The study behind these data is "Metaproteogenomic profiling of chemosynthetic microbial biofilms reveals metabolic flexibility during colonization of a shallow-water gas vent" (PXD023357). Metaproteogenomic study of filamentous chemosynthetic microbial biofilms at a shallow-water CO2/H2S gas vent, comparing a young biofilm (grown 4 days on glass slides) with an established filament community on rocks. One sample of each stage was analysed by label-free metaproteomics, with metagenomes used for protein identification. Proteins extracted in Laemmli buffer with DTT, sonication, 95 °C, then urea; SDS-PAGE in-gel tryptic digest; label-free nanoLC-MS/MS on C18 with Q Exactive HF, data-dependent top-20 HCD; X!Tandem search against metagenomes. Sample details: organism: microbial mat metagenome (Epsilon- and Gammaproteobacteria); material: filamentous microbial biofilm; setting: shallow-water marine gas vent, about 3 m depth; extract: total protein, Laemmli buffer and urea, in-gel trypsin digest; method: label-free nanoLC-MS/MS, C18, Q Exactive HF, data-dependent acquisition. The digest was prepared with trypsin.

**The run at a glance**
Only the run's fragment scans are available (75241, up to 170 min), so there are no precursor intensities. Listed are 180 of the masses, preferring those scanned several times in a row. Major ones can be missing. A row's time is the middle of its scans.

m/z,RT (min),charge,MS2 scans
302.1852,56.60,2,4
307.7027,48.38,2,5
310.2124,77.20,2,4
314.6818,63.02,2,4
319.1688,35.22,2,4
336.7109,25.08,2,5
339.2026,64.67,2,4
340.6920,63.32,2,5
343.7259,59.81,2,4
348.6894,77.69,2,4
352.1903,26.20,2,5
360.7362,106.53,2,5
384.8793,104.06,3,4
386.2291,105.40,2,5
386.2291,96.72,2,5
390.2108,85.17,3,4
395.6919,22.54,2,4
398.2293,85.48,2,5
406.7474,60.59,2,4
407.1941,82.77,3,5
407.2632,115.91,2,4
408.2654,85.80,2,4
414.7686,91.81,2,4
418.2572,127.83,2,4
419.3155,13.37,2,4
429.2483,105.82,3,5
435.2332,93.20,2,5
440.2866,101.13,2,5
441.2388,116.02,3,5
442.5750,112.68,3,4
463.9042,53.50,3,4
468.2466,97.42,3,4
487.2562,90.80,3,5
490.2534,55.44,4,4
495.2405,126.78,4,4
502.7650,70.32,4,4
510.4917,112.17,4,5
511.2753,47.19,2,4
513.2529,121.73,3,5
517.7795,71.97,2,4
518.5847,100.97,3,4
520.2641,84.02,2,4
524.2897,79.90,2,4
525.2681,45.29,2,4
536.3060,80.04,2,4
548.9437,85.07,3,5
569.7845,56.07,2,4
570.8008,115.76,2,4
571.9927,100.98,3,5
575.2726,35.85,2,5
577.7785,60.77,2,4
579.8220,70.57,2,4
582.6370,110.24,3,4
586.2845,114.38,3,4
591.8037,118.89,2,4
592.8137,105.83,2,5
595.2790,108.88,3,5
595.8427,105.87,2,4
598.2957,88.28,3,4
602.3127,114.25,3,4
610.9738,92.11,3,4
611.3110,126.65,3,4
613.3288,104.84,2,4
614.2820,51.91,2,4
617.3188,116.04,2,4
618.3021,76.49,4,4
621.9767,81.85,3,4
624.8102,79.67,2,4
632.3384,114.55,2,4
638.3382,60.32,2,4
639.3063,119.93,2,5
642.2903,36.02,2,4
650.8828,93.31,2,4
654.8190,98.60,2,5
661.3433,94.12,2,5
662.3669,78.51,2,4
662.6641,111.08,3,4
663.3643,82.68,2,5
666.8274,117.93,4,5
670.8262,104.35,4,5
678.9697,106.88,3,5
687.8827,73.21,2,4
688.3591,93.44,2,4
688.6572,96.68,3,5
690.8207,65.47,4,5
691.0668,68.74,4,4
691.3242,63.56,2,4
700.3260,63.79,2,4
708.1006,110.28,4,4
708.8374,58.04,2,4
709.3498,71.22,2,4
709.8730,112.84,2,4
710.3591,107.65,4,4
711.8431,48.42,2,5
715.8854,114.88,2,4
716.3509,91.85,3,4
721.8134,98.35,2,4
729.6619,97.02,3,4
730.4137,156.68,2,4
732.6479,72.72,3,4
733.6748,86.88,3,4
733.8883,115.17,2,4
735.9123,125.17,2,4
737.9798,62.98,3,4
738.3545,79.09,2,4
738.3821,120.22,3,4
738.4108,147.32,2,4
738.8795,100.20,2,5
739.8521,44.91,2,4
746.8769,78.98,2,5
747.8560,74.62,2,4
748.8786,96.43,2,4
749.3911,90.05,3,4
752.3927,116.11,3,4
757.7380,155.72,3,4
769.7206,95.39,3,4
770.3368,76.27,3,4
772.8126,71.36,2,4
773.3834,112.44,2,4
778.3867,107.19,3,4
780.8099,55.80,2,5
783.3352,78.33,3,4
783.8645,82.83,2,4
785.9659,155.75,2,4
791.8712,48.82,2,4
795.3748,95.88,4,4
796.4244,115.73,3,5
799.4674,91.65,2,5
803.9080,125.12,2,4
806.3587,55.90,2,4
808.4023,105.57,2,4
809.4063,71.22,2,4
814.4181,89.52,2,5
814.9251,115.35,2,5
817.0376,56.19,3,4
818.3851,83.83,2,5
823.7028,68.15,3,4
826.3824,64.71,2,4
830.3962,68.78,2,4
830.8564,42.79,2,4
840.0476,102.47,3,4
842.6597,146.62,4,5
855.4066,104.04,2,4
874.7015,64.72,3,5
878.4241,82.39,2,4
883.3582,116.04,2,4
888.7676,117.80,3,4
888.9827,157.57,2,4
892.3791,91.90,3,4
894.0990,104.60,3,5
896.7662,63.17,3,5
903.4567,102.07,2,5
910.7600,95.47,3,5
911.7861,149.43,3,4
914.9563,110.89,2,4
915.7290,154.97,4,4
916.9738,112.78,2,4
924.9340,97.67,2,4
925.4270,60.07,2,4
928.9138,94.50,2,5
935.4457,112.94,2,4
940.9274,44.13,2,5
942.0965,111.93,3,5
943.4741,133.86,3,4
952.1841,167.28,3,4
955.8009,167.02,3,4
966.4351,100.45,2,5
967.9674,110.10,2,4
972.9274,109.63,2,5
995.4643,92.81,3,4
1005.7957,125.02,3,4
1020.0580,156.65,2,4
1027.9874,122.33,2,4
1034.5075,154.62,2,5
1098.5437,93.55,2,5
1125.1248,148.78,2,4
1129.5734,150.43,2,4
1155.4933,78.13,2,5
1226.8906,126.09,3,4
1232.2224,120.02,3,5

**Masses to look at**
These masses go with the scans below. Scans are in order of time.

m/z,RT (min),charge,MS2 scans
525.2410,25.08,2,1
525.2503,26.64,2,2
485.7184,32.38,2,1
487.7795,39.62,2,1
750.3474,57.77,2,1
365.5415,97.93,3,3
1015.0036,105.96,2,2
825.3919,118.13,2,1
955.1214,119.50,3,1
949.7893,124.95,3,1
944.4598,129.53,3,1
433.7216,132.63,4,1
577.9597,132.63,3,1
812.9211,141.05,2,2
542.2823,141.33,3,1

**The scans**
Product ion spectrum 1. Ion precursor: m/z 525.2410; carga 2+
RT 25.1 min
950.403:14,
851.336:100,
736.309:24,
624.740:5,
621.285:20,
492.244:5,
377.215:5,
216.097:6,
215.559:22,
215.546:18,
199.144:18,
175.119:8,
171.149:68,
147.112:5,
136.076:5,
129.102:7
Possible peptides:
#1 VVDDEDTTR (0.99)
Annotated peaks: y7+ 851.336 | a2+ 171.149 | y6+ 736.309 | y5+ 621.285 | b2+ 199.144 | y8+ 950.403 | y1+ 175.119 | y3+ 377.215 | y4+ 492.244

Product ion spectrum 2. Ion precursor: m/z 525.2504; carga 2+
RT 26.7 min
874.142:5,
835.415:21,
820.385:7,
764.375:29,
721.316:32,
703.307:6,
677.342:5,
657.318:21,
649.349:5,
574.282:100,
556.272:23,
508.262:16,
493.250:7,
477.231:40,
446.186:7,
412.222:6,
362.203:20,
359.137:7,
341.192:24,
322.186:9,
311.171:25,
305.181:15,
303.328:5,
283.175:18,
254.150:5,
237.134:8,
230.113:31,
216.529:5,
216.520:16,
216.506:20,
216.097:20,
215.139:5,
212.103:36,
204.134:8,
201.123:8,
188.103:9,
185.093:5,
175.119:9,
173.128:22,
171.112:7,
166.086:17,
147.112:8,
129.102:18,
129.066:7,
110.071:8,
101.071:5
Possible peptides:
#1 GATVM(ox)PN(deam)GTGK (0.98)
Annotated peaks: y6+ 574.282 | y5+ 477.231 | b3-H2O+ 212.103 | y7+ 721.316 | b3+ 230.113 | b4-H2O+ 311.171 | y6-H2O+ 556.272 | int(TV-CO) 173.128 | y7-CH4SO+ 657.318 | int(GTG) 216.097 | y4+ 362.203 | y1-H2O+ 129.102 | y3+ 305.181 | y1+ 147.112 | int(TV) 201.123 | y2+ 204.134 | b2+ 129.066 | precursor-CH4SO++ 493.250 | y8+ 820.385 | y7-H2O+ 703.307 | a2+ 101.071

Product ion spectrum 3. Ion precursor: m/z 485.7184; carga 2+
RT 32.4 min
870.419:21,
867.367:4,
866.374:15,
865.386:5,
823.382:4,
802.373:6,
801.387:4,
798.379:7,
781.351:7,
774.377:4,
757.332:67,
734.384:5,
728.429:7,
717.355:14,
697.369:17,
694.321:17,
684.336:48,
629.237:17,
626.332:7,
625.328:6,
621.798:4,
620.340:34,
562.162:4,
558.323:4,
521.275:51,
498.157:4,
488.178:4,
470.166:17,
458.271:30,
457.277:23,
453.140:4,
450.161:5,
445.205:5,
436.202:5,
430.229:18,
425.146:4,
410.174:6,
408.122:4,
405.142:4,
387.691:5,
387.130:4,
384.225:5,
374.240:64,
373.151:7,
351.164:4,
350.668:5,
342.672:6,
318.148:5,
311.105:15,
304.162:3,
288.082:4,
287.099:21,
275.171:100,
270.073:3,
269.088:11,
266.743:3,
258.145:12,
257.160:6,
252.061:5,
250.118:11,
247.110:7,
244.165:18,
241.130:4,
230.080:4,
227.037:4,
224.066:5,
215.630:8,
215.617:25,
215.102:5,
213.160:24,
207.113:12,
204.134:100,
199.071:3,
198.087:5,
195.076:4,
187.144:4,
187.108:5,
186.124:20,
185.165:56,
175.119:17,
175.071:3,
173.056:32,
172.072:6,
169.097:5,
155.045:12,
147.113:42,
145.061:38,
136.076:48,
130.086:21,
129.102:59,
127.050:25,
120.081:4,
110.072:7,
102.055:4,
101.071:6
Possible peptides:
#1 DGNYM(ox)VAGK (0.99)
Annotated peaks: y2+ 204.134 | y3+ 275.171 | y4+ 374.240 | y1-H2O+ 129.102 | y5+ 521.275 | y6+ 684.336 | Imm-Y 136.076 | y1+ 147.113 | a2+ 145.061 | y6-CH4SO+ 620.340 | b2+ 173.056 | y5-CH4SO+ 457.277 | b3+ 287.099 | y1-NH3+ 130.086 | y2-H2O+ 186.124 | int(YM(ox)) 311.105 | y3-NH3+ 258.145 | b2-H2O+ 155.045 | b3-H2O+ 269.088 | int(M(ox)V) 247.110 | y7-NH3+ 781.351 | y7+ 798.379 | y6++ 342.672 | int(GN) 172.072 | y3-H2O+ 257.160 | int(YM(ox)V) 410.174 | y7-CH4SO+ 734.384 | int(M(ox)VA) 318.148 | y2-NH3+ 187.108 | b4+ 450.161 | int(NYM(ox)) 425.146 | b3-NH3+ 270.073

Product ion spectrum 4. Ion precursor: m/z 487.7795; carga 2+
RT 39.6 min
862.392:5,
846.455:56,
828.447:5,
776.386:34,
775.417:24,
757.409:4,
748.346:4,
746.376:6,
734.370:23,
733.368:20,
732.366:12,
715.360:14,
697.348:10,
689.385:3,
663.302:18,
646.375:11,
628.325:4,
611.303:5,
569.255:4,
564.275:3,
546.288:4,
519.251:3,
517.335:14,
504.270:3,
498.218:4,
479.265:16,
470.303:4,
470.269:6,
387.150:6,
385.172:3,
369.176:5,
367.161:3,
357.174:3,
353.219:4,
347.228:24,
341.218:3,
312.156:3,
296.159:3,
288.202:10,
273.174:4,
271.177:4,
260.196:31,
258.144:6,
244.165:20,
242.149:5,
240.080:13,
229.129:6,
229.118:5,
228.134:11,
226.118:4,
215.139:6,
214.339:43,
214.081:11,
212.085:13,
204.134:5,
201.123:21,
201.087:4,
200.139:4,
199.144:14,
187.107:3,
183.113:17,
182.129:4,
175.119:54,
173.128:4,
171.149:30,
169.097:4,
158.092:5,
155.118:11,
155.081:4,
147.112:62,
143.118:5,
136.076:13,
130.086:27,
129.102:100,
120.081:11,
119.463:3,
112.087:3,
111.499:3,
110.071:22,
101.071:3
Possible peptides:
#1 KAEEGISIK (0.99)
Annotated peaks: y1-H2O+ 129.102 | y1+ 147.112 | y8+ 846.455 | y2+ 260.196 | y1-NH3+ 130.086 | y3+ 347.228 | y7+ 775.417 | b2-NH3+ 183.113 | precursor-NH3++ 479.265 | b7+ 715.360 | y5+ 517.335 | y6+ 646.375 | b7-H2O+ 697.348 | int(AEEG) 387.150 | int(GIS) 258.144 | b8+ 828.447 | b6-NH3+ 611.303 | b6+ 628.325 | b2-H2O+ 182.129 | b5-NH3+ 498.218 | b2+ 200.139 | y7-H2O+ 757.409 | b3-NH3+ 312.156

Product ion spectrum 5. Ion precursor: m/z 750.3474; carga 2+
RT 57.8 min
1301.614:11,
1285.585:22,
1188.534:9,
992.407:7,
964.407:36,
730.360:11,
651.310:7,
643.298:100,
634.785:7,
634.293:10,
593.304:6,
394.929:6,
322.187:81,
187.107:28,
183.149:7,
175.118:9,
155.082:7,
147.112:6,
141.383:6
Possible peptides:
#1 DVPGTGNEHVGDFR (0.90)
Annotated peaks: y12++ 643.298 | y2+ 322.187 | a2+ 187.107 | y12+ 1285.585 | y6+ 730.360 | y12-H2O++ 634.293 | y11+ 1188.534 | y1+ 175.118 | y12-NH3++ 634.785 | int(PG) 155.082 | y5+ 593.304

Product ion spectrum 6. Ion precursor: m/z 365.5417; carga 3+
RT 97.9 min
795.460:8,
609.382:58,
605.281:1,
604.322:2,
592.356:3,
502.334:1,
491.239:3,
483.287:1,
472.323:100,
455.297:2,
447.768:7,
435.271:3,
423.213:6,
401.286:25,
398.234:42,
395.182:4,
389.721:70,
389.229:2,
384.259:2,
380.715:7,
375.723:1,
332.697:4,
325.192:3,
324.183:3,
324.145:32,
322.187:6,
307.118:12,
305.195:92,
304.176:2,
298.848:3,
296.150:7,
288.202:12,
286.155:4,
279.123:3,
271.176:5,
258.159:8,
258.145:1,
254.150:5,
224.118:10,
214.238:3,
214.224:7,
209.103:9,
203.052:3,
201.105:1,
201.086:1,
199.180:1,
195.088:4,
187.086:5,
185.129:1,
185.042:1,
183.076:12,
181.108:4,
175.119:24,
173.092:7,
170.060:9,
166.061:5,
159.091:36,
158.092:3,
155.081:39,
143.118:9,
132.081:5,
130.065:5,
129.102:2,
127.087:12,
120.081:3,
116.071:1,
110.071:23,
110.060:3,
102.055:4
Possible peptides: none found

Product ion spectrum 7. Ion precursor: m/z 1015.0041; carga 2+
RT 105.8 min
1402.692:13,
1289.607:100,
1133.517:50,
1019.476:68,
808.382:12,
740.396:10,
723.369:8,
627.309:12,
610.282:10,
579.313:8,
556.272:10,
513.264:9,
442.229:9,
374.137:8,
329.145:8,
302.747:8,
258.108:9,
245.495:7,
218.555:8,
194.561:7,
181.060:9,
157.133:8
Possible peptides:
#1 AIQEANIGVNPNNDGDFIK (0.90)
Annotated peaks: y12+ 1289.607 | y9+ 1019.476 | y10+ 1133.517 | y13+ 1402.692 | y7+ 808.382 | b6+ 627.309 | b6-NH3+ 610.282 | b7+ 740.396 | b5+ 513.264 | b4+ 442.229 | int(QE) 258.108 | b7-NH3+ 723.369 | y5+ 579.313 | int(QEA) 329.145 | a2+ 157.133

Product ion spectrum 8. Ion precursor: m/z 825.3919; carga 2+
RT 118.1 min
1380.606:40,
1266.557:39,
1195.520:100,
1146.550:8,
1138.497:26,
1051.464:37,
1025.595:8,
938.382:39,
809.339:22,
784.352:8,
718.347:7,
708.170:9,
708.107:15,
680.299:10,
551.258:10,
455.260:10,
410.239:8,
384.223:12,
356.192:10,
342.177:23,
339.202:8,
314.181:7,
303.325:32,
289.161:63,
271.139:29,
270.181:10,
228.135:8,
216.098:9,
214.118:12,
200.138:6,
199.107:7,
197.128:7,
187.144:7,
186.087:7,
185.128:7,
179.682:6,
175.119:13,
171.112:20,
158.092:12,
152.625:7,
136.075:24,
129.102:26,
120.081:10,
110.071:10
Possible peptides:
#1 IGVNAGSLEEEFDNR (0.99)
Annotated peaks: y10+ 1195.520 | y2+ 289.161 | y12+ 1380.606 | y11+ 1266.557 | y7+ 938.382 | y8+ 1051.464 | int(GVN) 271.139 | y9+ 1138.497 | int(GVNA) 342.177 | y6+ 809.339 | b2+ 171.112 | y1+ 175.119 | y1-NH3+ 158.092 | int(VN) 214.118 | b4+ 384.223 | b5+ 455.260 | y4+ 551.258 | Imm-F 120.081 | b3+ 270.181 | y5+ 680.299 | int(AGS) 216.098 | int(NA) 186.087

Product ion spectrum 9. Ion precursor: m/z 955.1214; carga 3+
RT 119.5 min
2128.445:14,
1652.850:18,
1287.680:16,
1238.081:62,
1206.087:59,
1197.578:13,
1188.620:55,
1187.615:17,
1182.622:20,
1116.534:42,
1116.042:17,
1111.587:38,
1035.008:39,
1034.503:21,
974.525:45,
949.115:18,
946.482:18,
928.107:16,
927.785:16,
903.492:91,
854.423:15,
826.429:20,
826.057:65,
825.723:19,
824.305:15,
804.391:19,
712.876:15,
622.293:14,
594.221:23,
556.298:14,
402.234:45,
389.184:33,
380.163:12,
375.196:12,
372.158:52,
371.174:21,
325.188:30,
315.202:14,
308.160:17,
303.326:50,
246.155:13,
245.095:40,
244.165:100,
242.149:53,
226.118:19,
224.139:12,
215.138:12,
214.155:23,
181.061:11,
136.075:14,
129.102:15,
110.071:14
Possible peptides:
#1 QLM(ox)PM(ox)YGETEPQLMAHAPQYISAPK (0.99)
Annotated peaks: y2+ 244.165 | y8+ 903.492 | y22++ 1238.081 | y22-CH4SO++ 1206.087 | b2+ 242.149 | b3-NH3+ 372.158 | y9+ 974.525 | y4+ 402.234 | y20++ isotope 1116.534 | int(M(ox)P) 245.095 | y19++ isotope 1035.008 | y10+ 1111.587 | b3+ 389.184 | b3-CH4SO+ 325.188 | a2+ 214.155 | int(PM(ox)YGE) 594.221 | b3-H2O+ 371.174 | y19++ 1034.503 | y15++ 826.429 | y11+ 1182.622 | int(PQ) 226.118 | y22+++ 825.723 | precursor-H2O+++ 949.115 | y20++ 1116.042 | y1-H2O+ 129.102 | Imm-H 110.071 | Imm-Y 136.075 | y3+ 315.202 | y10++ 556.298 | b2-H2O+ 224.139

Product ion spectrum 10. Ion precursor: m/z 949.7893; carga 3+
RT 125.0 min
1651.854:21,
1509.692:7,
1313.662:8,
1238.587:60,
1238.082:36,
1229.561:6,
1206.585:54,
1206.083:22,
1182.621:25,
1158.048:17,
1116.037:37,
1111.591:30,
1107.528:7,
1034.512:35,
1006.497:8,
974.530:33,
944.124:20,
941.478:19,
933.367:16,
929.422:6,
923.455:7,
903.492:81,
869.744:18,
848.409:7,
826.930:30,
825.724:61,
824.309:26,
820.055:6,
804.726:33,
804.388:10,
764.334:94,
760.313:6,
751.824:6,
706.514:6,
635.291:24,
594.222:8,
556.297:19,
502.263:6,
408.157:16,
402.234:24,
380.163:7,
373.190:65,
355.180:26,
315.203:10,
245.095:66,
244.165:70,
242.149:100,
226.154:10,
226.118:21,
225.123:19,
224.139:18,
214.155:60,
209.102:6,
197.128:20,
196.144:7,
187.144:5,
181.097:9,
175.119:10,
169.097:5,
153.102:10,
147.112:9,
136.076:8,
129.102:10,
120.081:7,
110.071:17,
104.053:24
Compared with scan 9, this peptide measures about 16.00 Da lighter. Recurring here: scan 9's y9+, y10+, y10++, y11+, y19++, y20++, y22++ and y22+++. Shifted by that mass: scan 9's b3+ to 373.190.
Possible peptides:
#1 QLMPM(ox)YGETEPQLMAHAPQYISAPK (0.99)
Annotated peaks: b2+ 242.149 | y8+ 903.492 | y2+ 244.165 | int(PM(ox)) 245.095 | b3+ 373.190 | y22+++ 825.724 | a2+ 214.155 | y22++ isotope 1238.587 | y22-CH4SO++ isotope 1206.585 | y20++ 1116.037 | y22++ 1238.082 | y19++ 1034.512 | y9+ 974.530 | y10+ 1111.591 | b3-H2O+ 355.180 | y11+ 1182.621 | Imm-M 104.053 | y4+ 402.234 | y22-CH4SO++ 1206.083 | int(PQ) 226.118 | y15+ 1651.854 | b2-NH3+ 225.123 | y17++ 941.478 | y10++ 556.297 | b2-H2O+ 224.139 | Imm-H 110.071 | int(PM(ox)Y) 408.157 | y2-H2O+ 226.154 | y3+ 315.203 | y1-H2O+ 129.102 | y1+ 147.112 | Imm-Y 136.076 | int(PM(ox)YGE) 594.222 | y12+ 1313.662 | y20-NH3++ 1107.528 | y22-NH3++ 1229.561 | int(AH) 209.102 | int(PQYI) 502.263 | int(AP) 169.097

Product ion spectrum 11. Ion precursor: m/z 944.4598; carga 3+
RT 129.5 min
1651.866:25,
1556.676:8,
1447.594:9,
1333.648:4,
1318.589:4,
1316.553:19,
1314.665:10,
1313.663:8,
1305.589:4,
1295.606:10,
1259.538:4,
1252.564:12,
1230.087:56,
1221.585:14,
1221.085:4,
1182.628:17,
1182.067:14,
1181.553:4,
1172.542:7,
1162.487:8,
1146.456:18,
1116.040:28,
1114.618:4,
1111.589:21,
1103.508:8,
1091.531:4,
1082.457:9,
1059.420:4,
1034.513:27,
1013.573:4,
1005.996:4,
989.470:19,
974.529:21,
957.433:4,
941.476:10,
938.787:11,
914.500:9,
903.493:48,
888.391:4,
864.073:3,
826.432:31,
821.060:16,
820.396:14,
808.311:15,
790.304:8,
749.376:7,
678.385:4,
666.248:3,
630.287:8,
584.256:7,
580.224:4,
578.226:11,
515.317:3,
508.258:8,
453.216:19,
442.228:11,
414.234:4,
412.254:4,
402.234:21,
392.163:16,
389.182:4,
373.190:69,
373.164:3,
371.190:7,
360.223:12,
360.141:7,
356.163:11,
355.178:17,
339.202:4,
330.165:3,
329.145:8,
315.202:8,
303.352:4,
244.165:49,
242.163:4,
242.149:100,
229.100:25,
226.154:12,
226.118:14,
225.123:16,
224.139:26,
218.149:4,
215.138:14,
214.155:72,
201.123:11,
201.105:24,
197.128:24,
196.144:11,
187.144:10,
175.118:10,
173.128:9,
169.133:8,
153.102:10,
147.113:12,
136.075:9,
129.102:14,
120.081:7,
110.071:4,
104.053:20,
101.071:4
Relative to scan 10, this peptide measures about 15.99 Da lighter. Recurring here: scan 10's y9+, y10+, y11+, y12+, y15+, y17++, y19++ and y20++. Shifted by that mass, divided by the ion's charge: that scan's y22++ to 1230.087, y22+++ to 820.396.
Possible peptides:
#1 QLMPMYGETEPQLMAHAPQYISAPK (0.99)
Annotated peaks: b2+ 242.149 | a2+ 214.155 | b3+ 373.190 | y22++ 1230.087 | y2+ 244.165 | y8+ 903.493 | y15++ 826.432 | y20++ 1116.040 | y19++ 1034.513 | b2-H2O+ 224.139 | y15+ 1651.866 | int(MP) 229.100 | int(MP-CO) 201.105 | y9+ 974.529 | y10+ 1111.589 | y4+ 402.234 | Imm-M 104.053 | b4-NH3+ 453.216 | y11+ 1182.628 | b3-H2O+ 355.178 | b2-NH3+ 225.123 | int(PMY) 392.163 | y1-H2O+ 129.102 | y22+++ 820.396 | int(PQ) 226.118 | y22-NH3++ 1221.585 | y2-H2O+ 226.154 | y1+ 147.113 | b3-NH3+ 356.163 | precursor-NH3+++ 938.787 | int(PMYGE) 578.226 | int(IS) 201.123 | y12+ isotope 1314.665 | y23++ 1295.606 | y17++ 941.476 | int(IS-CO) 173.128 | Imm-Y 136.075 | y3+ 315.202 | y12+ 1313.663 | b10-H2O+ 1162.487 | b5-NH3+ 584.256 | int(MPM) 360.141 | y21++ 1181.553 | Imm-H 110.071 | int(PQY) 389.182 | a1+ 101.071 | int(PQL) 339.202 | y6+ 678.385 | y22-H2O++ 1221.085 | b11-H2O+ 1259.538 | y18++ 1005.996 | y5+ 515.317 | y23+++ 864.073

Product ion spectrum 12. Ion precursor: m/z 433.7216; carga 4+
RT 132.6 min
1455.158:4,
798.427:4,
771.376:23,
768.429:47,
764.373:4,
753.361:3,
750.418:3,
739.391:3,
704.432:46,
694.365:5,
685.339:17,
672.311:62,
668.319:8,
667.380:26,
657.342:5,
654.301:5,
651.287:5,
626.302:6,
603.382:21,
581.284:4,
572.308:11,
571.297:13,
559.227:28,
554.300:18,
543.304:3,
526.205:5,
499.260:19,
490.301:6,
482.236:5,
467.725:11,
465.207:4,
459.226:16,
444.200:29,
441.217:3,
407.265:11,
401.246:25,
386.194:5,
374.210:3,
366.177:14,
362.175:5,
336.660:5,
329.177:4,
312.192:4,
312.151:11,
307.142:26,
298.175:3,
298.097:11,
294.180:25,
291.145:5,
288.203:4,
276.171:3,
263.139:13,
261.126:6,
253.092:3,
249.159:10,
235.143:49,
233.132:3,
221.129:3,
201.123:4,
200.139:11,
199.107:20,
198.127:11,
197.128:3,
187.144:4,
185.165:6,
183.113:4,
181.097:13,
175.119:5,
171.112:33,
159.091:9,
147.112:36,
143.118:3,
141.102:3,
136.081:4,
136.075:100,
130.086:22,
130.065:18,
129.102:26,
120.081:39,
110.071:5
Possible peptides:
#1 NIRDWLYVLDHC(cam)K (0.99)
Annotated peaks: Imm-Y 136.075 | y5+ 672.311 | int(YV-CO) 235.143 | y1+ 147.112 | y3+ 444.200 | y4+ 559.227 | y2+ 307.142 | y1-H2O+ 129.102 | y6+ 771.376 | y1-NH3+ 130.086 | b4+ 499.260 | b5+ 685.339 | int(LDH) 366.177 | int(YV) 263.139 | int(IRDW) 571.297 | int(HC(cam)) 298.097 | a2+ 200.139 | y7++ 467.725 | y7+++ 312.151 | Imm-W 159.091 | b5-NH3+ 668.319 | a5+ 657.342 | y5++ 336.660 | Imm-H 110.071 | y6++ 386.194 | int(LDHC(cam)) 526.205 | y5-H2O+ 654.301 | b4-NH3+ 482.236 | b6+ 798.427 | int(DH) 253.092

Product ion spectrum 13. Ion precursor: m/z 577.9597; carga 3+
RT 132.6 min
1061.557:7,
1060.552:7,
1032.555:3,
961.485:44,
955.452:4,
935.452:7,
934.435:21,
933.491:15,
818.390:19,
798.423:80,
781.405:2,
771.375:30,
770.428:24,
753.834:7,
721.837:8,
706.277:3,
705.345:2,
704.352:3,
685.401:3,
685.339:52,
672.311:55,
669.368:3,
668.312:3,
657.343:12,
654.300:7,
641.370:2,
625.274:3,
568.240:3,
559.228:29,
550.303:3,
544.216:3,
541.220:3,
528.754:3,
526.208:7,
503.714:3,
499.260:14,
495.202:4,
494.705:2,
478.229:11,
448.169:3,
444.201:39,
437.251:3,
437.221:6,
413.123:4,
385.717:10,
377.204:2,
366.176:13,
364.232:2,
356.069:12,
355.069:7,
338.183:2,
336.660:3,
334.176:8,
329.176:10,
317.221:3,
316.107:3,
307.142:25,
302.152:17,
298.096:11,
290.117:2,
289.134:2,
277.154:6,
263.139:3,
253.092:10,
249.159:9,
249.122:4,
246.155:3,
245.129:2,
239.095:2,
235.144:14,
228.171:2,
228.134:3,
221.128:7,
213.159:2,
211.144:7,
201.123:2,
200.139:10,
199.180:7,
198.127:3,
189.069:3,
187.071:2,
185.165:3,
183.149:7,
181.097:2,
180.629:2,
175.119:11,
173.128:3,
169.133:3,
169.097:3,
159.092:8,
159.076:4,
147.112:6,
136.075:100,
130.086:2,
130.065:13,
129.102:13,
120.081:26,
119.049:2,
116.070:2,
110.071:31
The same neutral mass as scan 12, in a different charge state and at about the same time. Recurring here: that scan's b6+, y1+, y2+, y3+, y4+, y5+, y5++ and y6+.
Possible peptides:
#1 NIRDWLYVLDHC(cam)K (0.99)
Annotated peaks: Imm-Y 136.075 | b6+ 798.423 | y5+ 672.311 | b5+ 685.339 | b7+ 961.485 | y3+ 444.201 | Imm-H 110.071 | y6+ 771.375 | y4+ 559.228 | y2+ 307.142 | a6+ 770.428 | y7+ 934.435 | a7+ 933.491 | int(YV-CO) 235.144 | b4+ 499.260 | y1-H2O+ 129.102 | int(LDH) 366.176 | a5+ 657.343 | int(HC(cam)) 298.096 | a2+ 200.139 | int(DH) 253.092 | int(LY-CO) 249.159 | Imm-W 159.092 | b8+ isotope 1061.557 | y5-H2O+ 654.300 | int(LDHC(cam)) 526.208 | b8+ 1060.552 | y1+ 147.112 | int(LY) 277.154 | int(DHC(cam)) 413.123 | y4-H2O+ 541.220 | b11-H2O++ 704.352 | b2+ 228.134 | int(VL-CO) 185.165 | b5-NH3+ 668.312 | y5++ 336.660 | a8+ 1032.555 | int(YV) 263.139 | y2-H2O+ 289.134 | y2-NH3+ 290.117 | int(VL) 213.159 | y1-NH3+ 130.086

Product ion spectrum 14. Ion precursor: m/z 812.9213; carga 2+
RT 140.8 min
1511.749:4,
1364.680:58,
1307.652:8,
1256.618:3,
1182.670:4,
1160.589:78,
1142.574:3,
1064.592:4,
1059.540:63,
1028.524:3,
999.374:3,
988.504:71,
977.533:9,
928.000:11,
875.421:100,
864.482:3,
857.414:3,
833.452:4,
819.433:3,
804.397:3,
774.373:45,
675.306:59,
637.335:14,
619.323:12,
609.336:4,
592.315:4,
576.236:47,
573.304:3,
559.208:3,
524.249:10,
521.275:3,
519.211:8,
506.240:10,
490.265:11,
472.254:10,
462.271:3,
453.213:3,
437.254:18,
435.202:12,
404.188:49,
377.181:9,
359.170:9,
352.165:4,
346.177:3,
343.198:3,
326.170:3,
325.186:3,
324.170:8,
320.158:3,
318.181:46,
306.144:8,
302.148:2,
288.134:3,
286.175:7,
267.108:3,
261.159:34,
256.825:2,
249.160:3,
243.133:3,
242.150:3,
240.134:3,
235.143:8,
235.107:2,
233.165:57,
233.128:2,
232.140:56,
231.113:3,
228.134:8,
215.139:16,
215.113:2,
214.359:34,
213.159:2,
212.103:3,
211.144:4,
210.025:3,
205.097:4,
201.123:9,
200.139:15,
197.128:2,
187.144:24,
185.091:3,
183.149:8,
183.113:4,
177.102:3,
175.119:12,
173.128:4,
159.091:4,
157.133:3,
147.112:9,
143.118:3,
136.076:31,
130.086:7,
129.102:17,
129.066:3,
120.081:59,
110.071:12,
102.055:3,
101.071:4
Possible peptides:
#1 IFGFTALTVVGDGN(deam)GR (0.98)
Annotated peaks: y9+ 875.421 | y12+ 1160.589 | y10+ 988.504 | y11+ 1059.540 | y7+ 675.306 | Imm-F 120.081 | y14+ 1364.680 | a2+ 233.165 | y2+ 232.140 | y4+ 404.188 | y6+ 576.236 | b3+ 318.181 | y8+ 774.373 | b2+ 261.159 | int(LT-CO) 187.144 | int(LT) 215.139 | b6+ 637.335 | y1+ 175.119 | b6-H2O+ 619.323 | int(GFTA) 377.181 | int(TV) 201.123 | int(GFT) 306.144 | y13+ 1307.652 | y5+ 519.211 | int(TAL) 286.175 | y15+ 1511.749 | b8-H2O+ 833.452 | int(TV-CO) 173.128 | int(FGF) 352.165 | int(TV-H2O) 183.113 | int(FG) 205.097 | a6+ 609.336 | y12-H2O+ 1142.574 | int(FGFT) 453.213 | int(FG-CO) 177.102 | y9-H2O+ 857.414 | int(FTA) 320.158 | y6-NH3+ 559.208 | int(GFT-H2O) 288.134 | int(LT-H2O) 197.128 | int(FTA-H2O) 302.148 | y2-NH3+ 215.113

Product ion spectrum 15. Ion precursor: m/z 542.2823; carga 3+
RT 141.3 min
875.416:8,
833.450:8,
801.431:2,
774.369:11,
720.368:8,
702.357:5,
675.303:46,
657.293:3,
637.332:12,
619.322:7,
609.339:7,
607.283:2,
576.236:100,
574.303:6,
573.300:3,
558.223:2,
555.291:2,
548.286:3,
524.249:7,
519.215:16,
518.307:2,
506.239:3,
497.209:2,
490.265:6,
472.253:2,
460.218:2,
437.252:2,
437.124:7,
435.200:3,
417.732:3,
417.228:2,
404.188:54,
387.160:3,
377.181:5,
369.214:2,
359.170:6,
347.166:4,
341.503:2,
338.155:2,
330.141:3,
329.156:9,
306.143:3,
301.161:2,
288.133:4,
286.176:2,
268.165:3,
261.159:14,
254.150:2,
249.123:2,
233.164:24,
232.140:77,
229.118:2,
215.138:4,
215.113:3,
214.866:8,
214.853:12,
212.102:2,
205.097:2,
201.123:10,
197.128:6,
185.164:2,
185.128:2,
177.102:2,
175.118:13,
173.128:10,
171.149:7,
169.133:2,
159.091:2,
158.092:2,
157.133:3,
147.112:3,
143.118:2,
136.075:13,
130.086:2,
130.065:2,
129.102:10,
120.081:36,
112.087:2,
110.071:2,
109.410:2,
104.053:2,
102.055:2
Same neutral mass as scan 14, in a different charge state. The peaks in common include that scan's y1+, y2+, y4+, y5+, y6+, y7+, y8+ and y9+.
Possible peptides:
#1 IFGFTALTVVGDGN(deam)GR (0.99)
Annotated peaks: y6+ 576.236 | y2+ 232.140 | y4+ 404.188 | y7+ 675.303 | Imm-F 120.081 | a2+ 233.164 | y5+ 519.215 | b2+ 261.159 | y1+ 175.118 | b6+ 637.332 | y8+ 774.369 | int(TV-CO) 173.128 | int(TV) 201.123 | y3-H2O+ 329.156 | b8-H2O+ 833.450 | y9+ 875.416 | b6-H2O+ 619.322 | a6+ 609.339 | int(LT-H2O) 197.128 | int(GFTA) 377.181 | int(LT) 215.138 | y3+ 347.166 | int(GFT-H2O) 288.133 | int(TAL-H2O) 268.165 | y3-NH3+ 330.141 | y2-NH3+ 215.113 | int(AL-CO) 157.133 | y7-H2O+ 657.293 | int(GFT) 306.143 | b5-H2O+ 548.286 | y4-NH3+ 387.160 | int(FG) 205.097 | y1-NH3+ 158.092 | int(FG-CO) 177.102 | int(TAL) 286.176 | y6-H2O+ 558.223 | y7++ 338.155 | int(FT) 249.123 | int(AL) 185.128 | Imm-R-NH3 112.087

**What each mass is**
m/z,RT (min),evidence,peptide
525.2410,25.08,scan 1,VVDDEDTTR
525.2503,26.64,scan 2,GATVM(ox)PN(deam)GTGK
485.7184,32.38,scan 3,DGNYM(ox)VAGK
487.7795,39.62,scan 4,KAEEGISIK
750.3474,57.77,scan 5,DVPGTGNEHVGDFR
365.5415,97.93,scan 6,unknown
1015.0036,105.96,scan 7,AIQEANIGVNPNNDGDFIK
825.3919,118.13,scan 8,IGVNAGSLEEEFDNR
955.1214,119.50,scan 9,QLM(ox)PM(ox)YGETEPQLMAHAPQYISAPK
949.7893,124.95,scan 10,QLMPM(ox)YGETEPQLMAHAPQYISAPK
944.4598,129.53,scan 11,QLMPMYGETEPQLMAHAPQYISAPK
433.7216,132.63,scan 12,NIRDWLYVLDHC(cam)K
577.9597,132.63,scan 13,NIRDWLYVLDHC(cam)K
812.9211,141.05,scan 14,IFGFTALTVVGDGN(deam)GR
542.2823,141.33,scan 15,IFGFTALTVVGDGN(deam)GR